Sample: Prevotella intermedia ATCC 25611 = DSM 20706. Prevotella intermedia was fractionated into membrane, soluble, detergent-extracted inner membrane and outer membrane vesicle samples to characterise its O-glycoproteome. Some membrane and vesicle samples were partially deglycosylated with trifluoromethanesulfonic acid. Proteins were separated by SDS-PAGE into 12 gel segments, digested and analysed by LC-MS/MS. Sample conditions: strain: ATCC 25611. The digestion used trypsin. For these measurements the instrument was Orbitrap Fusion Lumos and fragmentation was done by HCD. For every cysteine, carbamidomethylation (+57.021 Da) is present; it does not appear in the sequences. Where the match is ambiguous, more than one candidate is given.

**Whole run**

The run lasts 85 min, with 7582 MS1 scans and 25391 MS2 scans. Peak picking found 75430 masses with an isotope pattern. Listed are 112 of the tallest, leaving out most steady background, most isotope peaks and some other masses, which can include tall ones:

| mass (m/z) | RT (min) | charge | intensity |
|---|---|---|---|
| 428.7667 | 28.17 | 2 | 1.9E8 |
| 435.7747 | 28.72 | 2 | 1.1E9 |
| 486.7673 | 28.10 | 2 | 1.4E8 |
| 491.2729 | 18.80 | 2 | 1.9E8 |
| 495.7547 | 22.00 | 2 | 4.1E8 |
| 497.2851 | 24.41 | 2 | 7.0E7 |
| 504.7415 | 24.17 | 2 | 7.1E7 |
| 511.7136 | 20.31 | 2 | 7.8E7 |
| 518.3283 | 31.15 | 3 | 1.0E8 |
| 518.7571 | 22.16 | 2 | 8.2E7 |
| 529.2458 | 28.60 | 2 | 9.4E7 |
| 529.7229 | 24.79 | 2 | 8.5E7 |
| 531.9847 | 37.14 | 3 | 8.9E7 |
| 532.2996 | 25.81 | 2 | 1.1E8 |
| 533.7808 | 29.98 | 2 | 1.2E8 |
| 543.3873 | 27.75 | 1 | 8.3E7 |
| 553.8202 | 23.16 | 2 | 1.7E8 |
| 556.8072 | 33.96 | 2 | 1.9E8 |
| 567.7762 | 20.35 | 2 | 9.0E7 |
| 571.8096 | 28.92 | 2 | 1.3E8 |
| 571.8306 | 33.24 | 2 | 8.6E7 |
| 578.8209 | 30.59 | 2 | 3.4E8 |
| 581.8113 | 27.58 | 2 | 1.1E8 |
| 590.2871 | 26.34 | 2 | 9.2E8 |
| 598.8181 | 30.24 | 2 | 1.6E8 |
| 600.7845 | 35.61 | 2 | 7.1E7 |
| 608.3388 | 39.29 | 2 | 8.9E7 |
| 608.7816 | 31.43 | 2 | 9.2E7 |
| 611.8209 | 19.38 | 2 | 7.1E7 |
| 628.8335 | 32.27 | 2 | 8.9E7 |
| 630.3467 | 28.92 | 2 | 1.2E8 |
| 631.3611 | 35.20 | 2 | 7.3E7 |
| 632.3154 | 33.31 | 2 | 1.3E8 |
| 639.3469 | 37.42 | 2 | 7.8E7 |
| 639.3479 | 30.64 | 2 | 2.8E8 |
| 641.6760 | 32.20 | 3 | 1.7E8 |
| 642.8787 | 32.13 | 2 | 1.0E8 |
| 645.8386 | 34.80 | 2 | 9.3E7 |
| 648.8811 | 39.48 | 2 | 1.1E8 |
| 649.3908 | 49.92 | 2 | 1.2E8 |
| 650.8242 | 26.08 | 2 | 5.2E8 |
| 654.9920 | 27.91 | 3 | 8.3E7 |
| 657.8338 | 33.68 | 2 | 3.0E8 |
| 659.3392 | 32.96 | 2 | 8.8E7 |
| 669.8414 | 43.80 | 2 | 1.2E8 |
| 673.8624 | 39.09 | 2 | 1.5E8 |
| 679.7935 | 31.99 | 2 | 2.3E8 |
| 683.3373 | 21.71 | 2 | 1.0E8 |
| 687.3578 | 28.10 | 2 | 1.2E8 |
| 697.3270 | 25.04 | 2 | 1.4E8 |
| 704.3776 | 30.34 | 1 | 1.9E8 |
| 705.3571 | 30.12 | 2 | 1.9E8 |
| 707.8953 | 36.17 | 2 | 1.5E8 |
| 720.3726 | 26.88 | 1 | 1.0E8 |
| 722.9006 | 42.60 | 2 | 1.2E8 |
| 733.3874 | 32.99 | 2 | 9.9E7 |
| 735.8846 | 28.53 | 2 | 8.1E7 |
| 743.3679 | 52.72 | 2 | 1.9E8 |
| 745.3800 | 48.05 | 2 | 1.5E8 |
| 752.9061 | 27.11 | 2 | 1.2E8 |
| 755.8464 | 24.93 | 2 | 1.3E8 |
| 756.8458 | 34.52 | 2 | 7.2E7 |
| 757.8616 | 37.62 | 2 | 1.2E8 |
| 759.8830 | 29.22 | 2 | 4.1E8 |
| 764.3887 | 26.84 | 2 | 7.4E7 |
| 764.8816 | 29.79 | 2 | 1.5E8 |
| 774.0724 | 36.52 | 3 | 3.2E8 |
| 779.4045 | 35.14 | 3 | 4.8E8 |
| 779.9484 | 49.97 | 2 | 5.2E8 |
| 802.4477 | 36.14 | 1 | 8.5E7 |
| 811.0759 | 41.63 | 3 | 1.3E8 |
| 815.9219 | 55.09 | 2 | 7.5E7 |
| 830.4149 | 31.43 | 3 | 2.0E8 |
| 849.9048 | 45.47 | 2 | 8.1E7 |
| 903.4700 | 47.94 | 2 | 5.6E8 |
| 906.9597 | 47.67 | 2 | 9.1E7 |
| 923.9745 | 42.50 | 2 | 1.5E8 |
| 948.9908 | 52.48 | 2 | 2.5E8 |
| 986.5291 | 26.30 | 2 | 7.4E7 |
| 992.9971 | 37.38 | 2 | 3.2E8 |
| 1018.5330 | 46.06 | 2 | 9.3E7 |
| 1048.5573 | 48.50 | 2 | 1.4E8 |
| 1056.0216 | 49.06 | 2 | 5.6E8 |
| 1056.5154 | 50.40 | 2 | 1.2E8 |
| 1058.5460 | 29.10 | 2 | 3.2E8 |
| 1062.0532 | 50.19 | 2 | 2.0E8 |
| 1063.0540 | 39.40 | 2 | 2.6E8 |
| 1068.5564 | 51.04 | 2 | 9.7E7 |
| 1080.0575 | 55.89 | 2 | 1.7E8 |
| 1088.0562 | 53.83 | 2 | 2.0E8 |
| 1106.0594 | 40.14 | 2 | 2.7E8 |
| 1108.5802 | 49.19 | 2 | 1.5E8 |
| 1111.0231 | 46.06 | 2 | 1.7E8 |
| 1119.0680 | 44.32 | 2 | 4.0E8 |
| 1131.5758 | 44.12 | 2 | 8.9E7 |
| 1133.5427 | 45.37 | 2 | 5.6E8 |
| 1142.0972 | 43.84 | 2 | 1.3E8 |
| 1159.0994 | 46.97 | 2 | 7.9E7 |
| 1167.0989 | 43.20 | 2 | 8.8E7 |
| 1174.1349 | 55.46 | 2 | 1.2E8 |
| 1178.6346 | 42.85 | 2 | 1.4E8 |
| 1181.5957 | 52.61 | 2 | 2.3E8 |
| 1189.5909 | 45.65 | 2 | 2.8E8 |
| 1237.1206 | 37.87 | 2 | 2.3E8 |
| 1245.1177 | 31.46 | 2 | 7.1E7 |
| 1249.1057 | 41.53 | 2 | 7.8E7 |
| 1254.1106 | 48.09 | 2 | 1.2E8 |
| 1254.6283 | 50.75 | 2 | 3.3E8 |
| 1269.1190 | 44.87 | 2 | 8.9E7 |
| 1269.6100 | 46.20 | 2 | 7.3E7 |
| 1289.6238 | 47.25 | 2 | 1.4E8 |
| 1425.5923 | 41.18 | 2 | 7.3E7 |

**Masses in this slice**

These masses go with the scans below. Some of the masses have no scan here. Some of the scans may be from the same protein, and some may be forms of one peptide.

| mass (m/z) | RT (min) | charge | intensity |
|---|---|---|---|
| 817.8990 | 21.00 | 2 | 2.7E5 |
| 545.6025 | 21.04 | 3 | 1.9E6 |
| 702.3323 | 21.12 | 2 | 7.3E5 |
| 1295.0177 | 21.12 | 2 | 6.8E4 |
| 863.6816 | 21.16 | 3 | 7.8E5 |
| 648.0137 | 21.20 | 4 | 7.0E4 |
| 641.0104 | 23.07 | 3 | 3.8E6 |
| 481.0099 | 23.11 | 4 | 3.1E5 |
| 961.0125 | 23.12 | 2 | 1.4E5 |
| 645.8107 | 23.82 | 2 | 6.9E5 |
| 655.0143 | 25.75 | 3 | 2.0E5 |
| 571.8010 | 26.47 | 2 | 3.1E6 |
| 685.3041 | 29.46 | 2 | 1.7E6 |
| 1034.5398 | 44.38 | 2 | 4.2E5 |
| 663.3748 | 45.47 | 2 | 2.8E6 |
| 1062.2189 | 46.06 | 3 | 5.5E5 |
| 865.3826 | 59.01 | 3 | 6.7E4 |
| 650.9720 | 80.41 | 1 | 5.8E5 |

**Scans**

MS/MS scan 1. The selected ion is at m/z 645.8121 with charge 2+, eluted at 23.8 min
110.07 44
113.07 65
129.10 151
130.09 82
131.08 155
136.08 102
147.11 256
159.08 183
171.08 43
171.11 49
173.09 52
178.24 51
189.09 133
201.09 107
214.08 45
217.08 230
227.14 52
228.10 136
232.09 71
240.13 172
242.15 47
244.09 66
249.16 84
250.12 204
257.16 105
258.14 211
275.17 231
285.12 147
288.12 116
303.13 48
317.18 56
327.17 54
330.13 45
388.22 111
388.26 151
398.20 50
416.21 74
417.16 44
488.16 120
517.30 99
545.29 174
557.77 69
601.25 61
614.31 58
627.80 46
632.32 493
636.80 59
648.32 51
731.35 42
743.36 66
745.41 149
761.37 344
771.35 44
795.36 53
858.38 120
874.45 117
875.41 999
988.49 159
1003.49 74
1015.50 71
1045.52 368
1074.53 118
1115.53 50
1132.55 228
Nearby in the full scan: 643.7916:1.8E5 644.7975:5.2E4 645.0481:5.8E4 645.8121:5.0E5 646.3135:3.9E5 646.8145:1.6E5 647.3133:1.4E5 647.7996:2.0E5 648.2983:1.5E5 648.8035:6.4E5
Candidate: SEAEELSPAETK
Posterior probability: 90%
Marked peaks:
y1	147.11
y5	545.29
y6	632.32
y7	745.41
y8	874.45
y9	1003.49
y10	1074.53
b2	217.08
b3	288.12
b4	417.16
y1-18	129.10
y1-17	130.09
y6-18	614.31
a2	189.09
precursor-18^2	636.80
internal EAE	330.13

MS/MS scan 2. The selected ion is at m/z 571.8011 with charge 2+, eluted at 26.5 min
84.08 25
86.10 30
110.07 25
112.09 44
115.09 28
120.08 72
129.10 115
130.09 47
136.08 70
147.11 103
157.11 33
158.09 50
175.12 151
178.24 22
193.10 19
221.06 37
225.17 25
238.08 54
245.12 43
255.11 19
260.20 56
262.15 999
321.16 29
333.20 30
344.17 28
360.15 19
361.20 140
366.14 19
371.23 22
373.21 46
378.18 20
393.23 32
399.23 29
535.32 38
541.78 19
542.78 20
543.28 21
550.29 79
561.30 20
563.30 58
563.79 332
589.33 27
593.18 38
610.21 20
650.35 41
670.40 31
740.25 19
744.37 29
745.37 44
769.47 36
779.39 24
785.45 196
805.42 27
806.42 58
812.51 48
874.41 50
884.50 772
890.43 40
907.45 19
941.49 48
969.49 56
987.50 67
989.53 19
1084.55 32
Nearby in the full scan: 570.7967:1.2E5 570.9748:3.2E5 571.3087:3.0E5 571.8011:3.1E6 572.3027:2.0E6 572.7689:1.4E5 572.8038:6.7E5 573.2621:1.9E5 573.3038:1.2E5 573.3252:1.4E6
Candidate: RIEFTTGYR
Posterior probability: 90%
Marked peaks:
y1	175.12
y6	744.37
b3	399.23
b7	805.42
y1-18	157.11
y1-17	158.09
y2-17	321.16
y3-17	378.18
y8-17	969.49
precursor-17^2	563.30
imm. L/I	86.10
imm. R-17	112.09
imm. F	120.08
imm. Y	136.08

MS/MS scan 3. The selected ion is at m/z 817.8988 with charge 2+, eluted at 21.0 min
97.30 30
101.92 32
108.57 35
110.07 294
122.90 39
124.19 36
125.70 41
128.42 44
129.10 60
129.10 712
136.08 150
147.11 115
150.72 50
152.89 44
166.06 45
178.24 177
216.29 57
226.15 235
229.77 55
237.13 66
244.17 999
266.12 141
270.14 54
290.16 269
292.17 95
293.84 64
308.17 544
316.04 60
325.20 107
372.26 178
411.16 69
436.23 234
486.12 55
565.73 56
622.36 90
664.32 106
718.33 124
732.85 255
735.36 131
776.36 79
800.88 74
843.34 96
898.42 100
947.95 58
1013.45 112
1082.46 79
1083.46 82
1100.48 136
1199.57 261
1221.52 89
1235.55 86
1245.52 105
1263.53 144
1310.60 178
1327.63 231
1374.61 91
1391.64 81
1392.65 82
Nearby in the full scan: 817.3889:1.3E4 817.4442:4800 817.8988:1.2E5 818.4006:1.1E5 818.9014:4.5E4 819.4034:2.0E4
Candidate: GLHQNNAYDSYKPK
Posterior probability: 99%
Marked peaks:
y1	147.11
y2	244.17
y3	372.26
y5	622.36
y10	1199.57
y11	1327.63
y12^2	732.85
b3	308.17
b4	436.23
b6	664.32
b7	735.36
b8	898.42
b9	1013.45
b10	1100.48
b11	1263.53
b12	1391.64
y1-18	129.10
y2-18	226.15
y11-17	1310.60
b3-18	290.16
b7-17	718.33
b10-18	1082.46
b10-17	1083.46
b11-18	1245.52
b12-17	1374.61
a11	1235.55
internal HQ	266.12
internal YK	292.17
imm. H	110.07
imm. Y	136.08
b12+i	1392.65

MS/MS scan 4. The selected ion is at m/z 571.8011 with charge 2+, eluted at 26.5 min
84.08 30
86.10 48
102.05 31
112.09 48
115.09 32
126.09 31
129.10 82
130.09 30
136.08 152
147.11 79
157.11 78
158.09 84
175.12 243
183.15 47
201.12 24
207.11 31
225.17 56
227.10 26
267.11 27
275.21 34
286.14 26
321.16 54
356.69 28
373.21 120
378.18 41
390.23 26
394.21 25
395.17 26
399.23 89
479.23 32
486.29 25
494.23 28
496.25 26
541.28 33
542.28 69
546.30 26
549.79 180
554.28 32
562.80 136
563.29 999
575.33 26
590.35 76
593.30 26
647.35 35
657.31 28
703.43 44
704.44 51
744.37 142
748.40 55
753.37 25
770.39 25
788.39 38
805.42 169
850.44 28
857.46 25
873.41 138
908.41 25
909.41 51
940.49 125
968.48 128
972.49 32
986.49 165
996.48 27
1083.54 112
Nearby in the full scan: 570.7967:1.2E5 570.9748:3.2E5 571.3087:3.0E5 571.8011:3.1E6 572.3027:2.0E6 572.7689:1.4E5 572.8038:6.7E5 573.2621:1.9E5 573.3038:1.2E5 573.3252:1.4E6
Same precursor as scan 2 and at about the same time. Shared peaks include that scan's b3, b7, y1 and y6.
Candidate: RIEFTTGYR
Posterior probability: 99%
Marked peaks:
y1	175.12
y4	496.25
y6	744.37
y7	873.41
y8	986.49
b3	399.23
b4	546.30
b5	647.35
b6	748.40
b7	805.42
b8	968.48
y1-18	157.11
y1-17	158.09
y2-17	321.16
y3-17	378.18
y4-17	479.23
b7-17	788.39
b7-18^2	394.21
a8	940.49
precursor-18^2	562.80
precursor-17^2	563.29
imm. L/I	86.10
imm. E	102.05
imm. R-17	112.09
imm. Y	136.08

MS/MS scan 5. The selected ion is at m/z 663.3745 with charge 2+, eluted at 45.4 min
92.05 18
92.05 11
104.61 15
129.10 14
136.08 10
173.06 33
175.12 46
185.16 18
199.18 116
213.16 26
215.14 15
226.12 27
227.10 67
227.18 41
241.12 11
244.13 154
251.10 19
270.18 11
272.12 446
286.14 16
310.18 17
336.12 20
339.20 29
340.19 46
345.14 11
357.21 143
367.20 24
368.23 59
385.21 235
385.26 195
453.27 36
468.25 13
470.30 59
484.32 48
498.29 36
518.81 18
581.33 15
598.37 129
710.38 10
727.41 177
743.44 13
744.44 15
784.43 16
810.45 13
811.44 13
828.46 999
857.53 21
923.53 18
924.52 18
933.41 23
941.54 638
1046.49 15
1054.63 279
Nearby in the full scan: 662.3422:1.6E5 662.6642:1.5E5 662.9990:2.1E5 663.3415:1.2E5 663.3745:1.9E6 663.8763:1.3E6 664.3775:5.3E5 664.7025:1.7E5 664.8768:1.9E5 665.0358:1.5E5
Candidate: DGVLITENVPIR
Posterior probability: 99%
Marked peaks:
y1	175.12
y3	385.26
y4	484.32
y5	598.37
y6	727.41
y7	828.46
y8	941.54
y9	1054.63
b2	173.06
b3	272.12
b4	385.21
b5	498.29
y3-17	368.23
y7-18	810.45
y7-17	811.44
y8-18	923.53
y8-17	924.52
y9-18^2	518.81
b4-18	367.20
b6-18	581.33
a3	244.13
a4	357.21
a5	470.30
internal VL-28	185.16
internal LI-28	199.18
internal VL	213.16
internal IT	215.14
internal LI	227.18
internal GVL	270.18
internal TEN	345.14

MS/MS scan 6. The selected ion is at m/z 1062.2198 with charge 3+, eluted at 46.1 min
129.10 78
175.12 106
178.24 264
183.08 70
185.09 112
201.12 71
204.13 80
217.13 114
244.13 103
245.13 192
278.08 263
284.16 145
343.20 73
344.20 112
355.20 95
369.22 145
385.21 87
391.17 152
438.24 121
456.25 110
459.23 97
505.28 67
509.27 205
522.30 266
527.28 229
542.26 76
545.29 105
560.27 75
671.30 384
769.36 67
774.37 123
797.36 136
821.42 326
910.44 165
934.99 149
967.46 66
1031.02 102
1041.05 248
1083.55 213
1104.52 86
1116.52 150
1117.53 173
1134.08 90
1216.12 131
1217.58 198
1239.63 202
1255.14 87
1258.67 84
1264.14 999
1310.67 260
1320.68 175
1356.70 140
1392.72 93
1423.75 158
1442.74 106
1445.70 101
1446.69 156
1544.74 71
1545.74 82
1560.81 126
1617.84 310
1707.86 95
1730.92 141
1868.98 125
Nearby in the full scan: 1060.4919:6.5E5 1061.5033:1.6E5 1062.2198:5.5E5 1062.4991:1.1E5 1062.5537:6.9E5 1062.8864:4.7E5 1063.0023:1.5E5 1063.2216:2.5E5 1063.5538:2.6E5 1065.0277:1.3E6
Candidate: TTVTAALPYAN[Deamidated]GGVHIGHLAGVYVPSDIYAR
Posterior probability: 85%
Runners-up: another sequence or form 15%
Marked peaks:
y1	175.12
y4	522.30
y7	821.42
y9	1083.55
y11	1239.63
y12	1310.67
y13	1423.75
y14	1560.81
y15	1617.84
y16	1730.92
y20^2	1041.05
y22^2	1134.08
y24^2	1264.14
y25^2	1320.68
b6	545.29
y4-17	505.28
y24-18^2	1255.14
b2-18	185.09
b3-18	284.16
b4-18	385.21
b5-18	456.25
b6-18	527.28
internal TV	201.12
internal TAA	244.13
internal VTAA	343.20

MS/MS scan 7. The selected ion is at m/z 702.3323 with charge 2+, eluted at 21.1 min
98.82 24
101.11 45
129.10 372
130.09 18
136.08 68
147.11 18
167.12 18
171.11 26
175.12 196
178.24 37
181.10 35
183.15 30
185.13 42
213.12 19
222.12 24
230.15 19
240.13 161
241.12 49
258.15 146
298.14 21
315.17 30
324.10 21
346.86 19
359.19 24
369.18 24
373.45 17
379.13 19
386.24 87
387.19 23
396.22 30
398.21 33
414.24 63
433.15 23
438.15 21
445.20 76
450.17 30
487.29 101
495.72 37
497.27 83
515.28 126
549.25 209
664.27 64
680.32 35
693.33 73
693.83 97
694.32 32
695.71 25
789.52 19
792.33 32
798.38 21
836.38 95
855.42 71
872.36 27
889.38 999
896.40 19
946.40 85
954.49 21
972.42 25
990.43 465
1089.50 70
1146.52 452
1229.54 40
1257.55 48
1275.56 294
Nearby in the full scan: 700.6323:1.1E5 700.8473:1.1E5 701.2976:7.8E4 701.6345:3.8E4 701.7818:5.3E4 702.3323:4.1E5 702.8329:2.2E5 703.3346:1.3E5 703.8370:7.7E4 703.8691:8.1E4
Candidate: KEGVTPQDVCDR
Posterior probability: 99%
Marked peaks:
y1	175.12
y3	450.17
y4	549.25
y5	664.27
y6	792.33
y7	889.38
y7^2	445.20
y8	990.43
y8^2	495.72
y9	1089.50
y10	1146.52
y11	1275.56
b2	258.15
b3	315.17
b4	414.24
b5	515.28
b8	855.42
b9	954.49
b11	1229.54
y3-17	433.15
y7-17	872.36
y8-18	972.42
y11-18	1257.55
b2-18	240.13
b2-17	241.12
b3-17	298.14
b4-18	396.22
b5-18	497.27
a1	101.11
a2	230.15
a4	386.24
a5	487.29
precursor-18^2	693.33
precursor-17^2	693.83
internal EGVT	387.19

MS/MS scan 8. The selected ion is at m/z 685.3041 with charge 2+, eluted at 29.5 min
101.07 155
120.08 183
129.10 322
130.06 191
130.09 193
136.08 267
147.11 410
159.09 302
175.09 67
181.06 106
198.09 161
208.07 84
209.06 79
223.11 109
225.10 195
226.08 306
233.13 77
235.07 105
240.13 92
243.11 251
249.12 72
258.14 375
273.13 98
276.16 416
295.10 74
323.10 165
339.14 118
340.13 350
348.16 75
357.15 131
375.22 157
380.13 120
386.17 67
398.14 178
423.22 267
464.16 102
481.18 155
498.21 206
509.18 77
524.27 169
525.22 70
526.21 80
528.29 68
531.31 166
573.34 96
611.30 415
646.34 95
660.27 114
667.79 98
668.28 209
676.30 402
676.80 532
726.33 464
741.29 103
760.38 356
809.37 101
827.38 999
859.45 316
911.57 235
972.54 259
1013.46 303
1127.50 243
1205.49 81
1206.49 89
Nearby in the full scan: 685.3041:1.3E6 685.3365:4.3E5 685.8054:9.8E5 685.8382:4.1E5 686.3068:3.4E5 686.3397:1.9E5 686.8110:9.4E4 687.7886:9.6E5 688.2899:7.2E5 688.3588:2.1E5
Candidate: QNNWTDSTFEK
Posterior probability: 99%
Marked peaks:
y1	147.11
y2	276.16
y3	423.22
y4	524.27
y5	611.30
y6	726.33
y7	827.38
y8	1013.46
y9	1127.50
b2	243.11
b3	357.15
y1-18	129.10
y1-17	130.09
y2-18	258.14
y7-18	809.37
b2-18	225.10
b2-17	226.08
b3-18	339.14
b3-17	340.13
b4-18	525.22
b4-17	526.21
b6-18	741.29
b10-18	1205.49
a1	101.07
precursor-18^2	676.30
internal TF	249.12
imm. F	120.08
imm. W	159.09
precursor-18^2+i	676.80
b10-18+i	1206.49

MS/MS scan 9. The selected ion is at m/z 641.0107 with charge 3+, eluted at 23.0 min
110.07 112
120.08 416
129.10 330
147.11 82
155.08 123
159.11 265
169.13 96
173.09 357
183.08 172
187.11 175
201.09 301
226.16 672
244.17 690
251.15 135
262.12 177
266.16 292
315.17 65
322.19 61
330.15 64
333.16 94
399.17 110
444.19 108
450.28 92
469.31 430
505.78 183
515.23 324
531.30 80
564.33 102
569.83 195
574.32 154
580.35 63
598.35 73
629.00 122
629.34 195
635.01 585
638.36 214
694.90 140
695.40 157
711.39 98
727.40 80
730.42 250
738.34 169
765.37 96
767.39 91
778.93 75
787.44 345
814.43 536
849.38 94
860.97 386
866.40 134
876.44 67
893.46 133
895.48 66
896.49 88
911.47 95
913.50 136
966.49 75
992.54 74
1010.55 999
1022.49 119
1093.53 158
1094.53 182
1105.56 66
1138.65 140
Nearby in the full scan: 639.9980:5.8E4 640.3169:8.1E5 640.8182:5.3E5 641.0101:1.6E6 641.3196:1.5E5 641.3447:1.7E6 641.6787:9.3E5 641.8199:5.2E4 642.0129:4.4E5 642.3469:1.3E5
Candidate: EAFNALHKPVSEEPKPK
Posterior probability: 99%
Marked peaks:
y1	147.11
y2	244.17
y4	469.31
y5	598.35
y6	727.40
y7	814.43
y8	913.50
y9	1010.55
y9^2	505.78
y10	1138.65
y10^2	569.83
y11^2	638.36
y12^2	694.90
y13^2	730.42
y14^2	787.44
y15^2	860.97
y15^3	574.32
y16^2	896.49
b2	201.09
b8	911.47
y1-18	129.10
y2-18	226.16
y5-18	580.35
y8-18	895.48
y9-18	992.54
y14-17^2	778.93
b2-18	183.08
b3-18	330.15
b4-18	444.19
b5-18	515.23
b7-18	765.37
b8-18	893.46
a2	173.09
precursor-18^3	635.01
internal LH	251.15
internal FN	262.12
internal HK	266.16
internal ALH	322.19
internal AFN	333.16
internal ALHK	450.28
imm. H	110.07
imm. F	120.08
y12^2+i	695.40
Another precursor seems to contribute: SVAGVQAQDYNK, 2+, precursor 640.32. Ions: b2 187.11, b4 315.17, y6 738.34, y7 866.40, y9 1022.49, y10 1093.53

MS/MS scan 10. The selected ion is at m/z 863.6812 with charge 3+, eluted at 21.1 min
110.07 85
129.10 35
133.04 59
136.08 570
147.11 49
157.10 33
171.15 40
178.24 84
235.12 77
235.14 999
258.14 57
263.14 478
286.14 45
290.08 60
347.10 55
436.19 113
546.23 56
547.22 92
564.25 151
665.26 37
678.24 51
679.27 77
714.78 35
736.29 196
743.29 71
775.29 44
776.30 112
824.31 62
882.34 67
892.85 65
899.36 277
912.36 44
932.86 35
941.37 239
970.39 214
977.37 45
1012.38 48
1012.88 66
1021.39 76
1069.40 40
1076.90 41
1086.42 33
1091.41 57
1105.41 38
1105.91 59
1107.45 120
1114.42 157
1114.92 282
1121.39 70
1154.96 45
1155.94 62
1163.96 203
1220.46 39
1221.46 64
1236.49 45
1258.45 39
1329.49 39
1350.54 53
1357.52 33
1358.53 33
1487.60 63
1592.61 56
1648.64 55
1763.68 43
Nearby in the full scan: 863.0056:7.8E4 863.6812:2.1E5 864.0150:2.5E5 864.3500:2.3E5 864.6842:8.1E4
Candidate: YVVGECPHCHNEHAYGDQCEK
Posterior probability: 99%
Marked peaks:
y1	147.11
y3	436.19
y4	564.25
y5	679.27
y6	736.29
y7	899.36
y8	970.39
y9	1107.45
y10	1236.49
y11	1350.54
y12	1487.60
y13^2	824.31
y14^2	892.85
y15^2	941.37
y16^2	1021.39
y18^2	1114.42
y18^3	743.29
y19^2	1163.96
y19^3	776.30
b2	263.14
y1-18	129.10
y2-18	258.14
y4-18	546.23
y4-17	547.22
y7-17	882.34
y15-17^2	932.86
y16-18^2	1012.38
y16-17^2	1012.88
y17-18^2	1076.90
y18-18^2	1105.41
y18-17^2	1105.91
y19-18^2	1154.96
a2	235.14
internal VG	157.10
internal PH	235.12
internal VGE	286.14
internal EC	290.08
internal GEC	347.10
internal PHCHNE	775.29
imm. H	110.07
imm. C(cam)	133.04
imm. Y	136.08
y18^2+i	1114.92

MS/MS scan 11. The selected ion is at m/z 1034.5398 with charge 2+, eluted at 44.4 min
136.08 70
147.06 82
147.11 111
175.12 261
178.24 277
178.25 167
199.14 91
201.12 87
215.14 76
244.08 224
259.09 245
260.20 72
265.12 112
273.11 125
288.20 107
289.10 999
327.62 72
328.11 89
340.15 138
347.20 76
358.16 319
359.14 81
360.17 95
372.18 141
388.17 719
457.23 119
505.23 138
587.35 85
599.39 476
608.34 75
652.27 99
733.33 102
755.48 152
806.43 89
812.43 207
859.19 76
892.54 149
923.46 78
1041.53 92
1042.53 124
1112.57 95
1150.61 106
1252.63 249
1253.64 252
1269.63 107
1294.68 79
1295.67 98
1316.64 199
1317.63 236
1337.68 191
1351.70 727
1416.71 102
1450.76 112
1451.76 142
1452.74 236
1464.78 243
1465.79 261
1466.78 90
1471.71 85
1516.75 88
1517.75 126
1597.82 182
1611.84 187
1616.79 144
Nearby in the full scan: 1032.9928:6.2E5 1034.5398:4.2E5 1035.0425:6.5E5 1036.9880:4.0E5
Candidate: no reliable match

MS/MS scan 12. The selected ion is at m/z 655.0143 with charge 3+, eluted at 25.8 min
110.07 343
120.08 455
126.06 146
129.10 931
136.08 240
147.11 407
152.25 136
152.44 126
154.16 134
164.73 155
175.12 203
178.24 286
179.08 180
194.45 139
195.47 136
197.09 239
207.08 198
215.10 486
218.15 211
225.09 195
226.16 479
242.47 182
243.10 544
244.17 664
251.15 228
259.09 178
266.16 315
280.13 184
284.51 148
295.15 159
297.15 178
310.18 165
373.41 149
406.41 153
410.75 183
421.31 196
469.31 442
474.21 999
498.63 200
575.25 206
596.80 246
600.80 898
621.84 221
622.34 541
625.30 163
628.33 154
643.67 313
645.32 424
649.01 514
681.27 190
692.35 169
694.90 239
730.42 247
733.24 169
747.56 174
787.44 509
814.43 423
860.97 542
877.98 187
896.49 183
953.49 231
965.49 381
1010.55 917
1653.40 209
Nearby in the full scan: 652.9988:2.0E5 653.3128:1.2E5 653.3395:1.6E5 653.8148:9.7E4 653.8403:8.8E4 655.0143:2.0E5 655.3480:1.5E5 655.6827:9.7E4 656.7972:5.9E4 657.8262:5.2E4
Relative to scan 9, this peptide measures about 42.01 Da heavier. Shared peaks include that scan's y4, y7, y9, y12^2, y13^2, y14^2, y15^2 and y16^2. Moved by the same mass: scan 9's b2 to 243.10, b8 to 953.49.
Candidate: [Acetyl]-EAFNALHKPVSEEPKPK
Posterior probability: 85%
Runners-up: another sequence or form 15%
Marked peaks:
y1	147.11
y2	244.17
y4	469.31
y7	814.43
y9	1010.55
y12^2	694.90
y13^2	730.42
y14^2	787.44
y15^2	860.97
y16^2	896.49
b2	243.10
b5	575.25
b8	953.49
y1-18	129.10
y2-18	226.16
b2-18	225.09
a2	215.10
precursor-18^3	649.01
imm. H	110.07
imm. F	120.08

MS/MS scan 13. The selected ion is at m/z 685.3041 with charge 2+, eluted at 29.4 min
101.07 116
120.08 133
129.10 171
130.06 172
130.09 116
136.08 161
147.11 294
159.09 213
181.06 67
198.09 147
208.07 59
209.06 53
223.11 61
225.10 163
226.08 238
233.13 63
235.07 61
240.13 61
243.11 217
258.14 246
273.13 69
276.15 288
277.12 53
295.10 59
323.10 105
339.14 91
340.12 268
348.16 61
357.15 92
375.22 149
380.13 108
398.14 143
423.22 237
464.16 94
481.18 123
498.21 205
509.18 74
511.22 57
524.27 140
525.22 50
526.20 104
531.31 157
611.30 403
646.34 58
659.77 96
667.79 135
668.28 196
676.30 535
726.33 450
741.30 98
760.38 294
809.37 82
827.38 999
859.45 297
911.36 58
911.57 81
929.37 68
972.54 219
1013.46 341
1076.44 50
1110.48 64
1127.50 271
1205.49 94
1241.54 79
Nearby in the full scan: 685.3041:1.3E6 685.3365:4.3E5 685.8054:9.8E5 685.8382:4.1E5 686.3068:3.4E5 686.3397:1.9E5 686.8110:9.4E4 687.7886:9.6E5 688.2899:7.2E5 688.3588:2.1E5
The same precursor as scan 8 and at about the same time. The peaks in common include that scan's y2, y3, y4, y5, y6, y7, y8 and y9.
Candidate: QNNWTDSTFEK
Posterior probability: 99%
Marked peaks:
y1	147.11
y2	276.15
y3	423.22
y4	524.27
y5	611.30
y6	726.33
y7	827.38
y8	1013.46
y9	1127.50
y10	1241.54
b2	243.11
b3	357.15
y1-18	129.10
y1-17	130.09
y2-18	258.14
y7-18	809.37
y9-17	1110.48
b2-18	225.10
b2-17	226.08
b3-18	339.14
b3-17	340.12
b4-18	525.22
b4-17	526.20
b6-18	741.30
b8-18	929.37
b9-18	1076.44
b10-18	1205.49
a1	101.07
precursor-18^2	676.30
internal FE	277.12
imm. F	120.08
imm. W	159.09

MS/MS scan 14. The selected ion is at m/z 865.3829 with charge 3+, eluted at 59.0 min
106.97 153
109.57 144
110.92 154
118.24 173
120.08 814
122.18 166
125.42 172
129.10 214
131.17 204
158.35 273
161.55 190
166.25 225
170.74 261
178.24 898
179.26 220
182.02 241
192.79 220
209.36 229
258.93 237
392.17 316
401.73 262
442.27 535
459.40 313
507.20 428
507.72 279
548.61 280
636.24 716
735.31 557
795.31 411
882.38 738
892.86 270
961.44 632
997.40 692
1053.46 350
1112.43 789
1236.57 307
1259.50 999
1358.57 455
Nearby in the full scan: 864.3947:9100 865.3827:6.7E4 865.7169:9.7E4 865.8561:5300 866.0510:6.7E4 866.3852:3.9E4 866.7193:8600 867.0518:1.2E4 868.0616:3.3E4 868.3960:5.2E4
Candidate: KEALPCDFFQVFDDFVEDCGR
Posterior probability: 99%
Marked peaks:
y3	392.17
y4	507.20
y5	636.24
y6	735.31
y7	882.38
y8	997.40
y9	1112.43
y10	1259.50
y11	1358.57
b4	442.27
b8	961.44
b10	1236.57
internal PCDFFQ	795.31
imm. F	120.08

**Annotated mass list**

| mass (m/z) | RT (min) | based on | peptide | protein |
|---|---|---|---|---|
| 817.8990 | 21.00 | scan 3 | GLHQNNAYDSYKPK | a variant or close relative of Integrase (A0A2D3N954) |
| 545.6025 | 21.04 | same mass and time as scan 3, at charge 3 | GLHQNNAYDSYKPK | a variant or close relative of Integrase (A0A2D3N954) |
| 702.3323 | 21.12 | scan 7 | KEGVTPQDVCDR | metG |
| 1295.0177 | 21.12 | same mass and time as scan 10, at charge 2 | YVVGECPHCHNEHAYGDQCEK | metG |
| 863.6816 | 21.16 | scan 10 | YVVGECPHCHNEHAYGDQCEK | metG |
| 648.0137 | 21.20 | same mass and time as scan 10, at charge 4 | YVVGECPHCHNEHAYGDQCEK | metG |
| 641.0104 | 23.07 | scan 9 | EAFNALHKPVSEEPKPK | Integrase (A0A2D3N954) |
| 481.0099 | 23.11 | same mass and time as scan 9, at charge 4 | EAFNALHKPVSEEPKPK | Integrase (A0A2D3N954) |
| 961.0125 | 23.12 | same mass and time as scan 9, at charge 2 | EAFNALHKPVSEEPKPK | Integrase (A0A2D3N954) |
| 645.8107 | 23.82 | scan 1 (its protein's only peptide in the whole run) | SEAEELSPAETK | MFS transporter (A0A2G9IF26) (rests on one peptide) |
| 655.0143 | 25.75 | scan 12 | [Acetyl]-EAFNALHKPVSEEPKPK | Integrase (A0A2D3N954) |
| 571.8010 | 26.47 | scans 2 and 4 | RIEFTTGYR | Integrase (A0A2D3N954) |
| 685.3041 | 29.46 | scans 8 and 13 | QNNWTDSTFEK | Integrase (A0A2D3N954) |
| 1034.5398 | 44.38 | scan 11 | not assigned | - |
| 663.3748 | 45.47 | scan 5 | DGVLITENVPIR | Integrase (A0A2D3N954) |
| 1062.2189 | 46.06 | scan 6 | TTVTAALPYAN[Deamidated]GGVHIGHLAGVYVPSDIYAR | metG |
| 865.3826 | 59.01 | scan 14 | KEALPCDFFQVFDDFVEDCGR | Integrase (A0A2D3N954) |
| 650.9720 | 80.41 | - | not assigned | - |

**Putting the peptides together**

- Scans 2, 3, 4, 5, 8, 9, 12, 13 and 14: 6 peptides of Integrase (CTM50_02065, A0A2D3N954) or of its close relatives.
- Scans 6, 7 and 10: 3 peptides of Methionine--tRNA ligase (metG, A0A2M8TIC0). These scans cover residues 9-39, 67-78 and 143-163 of its 687 residues.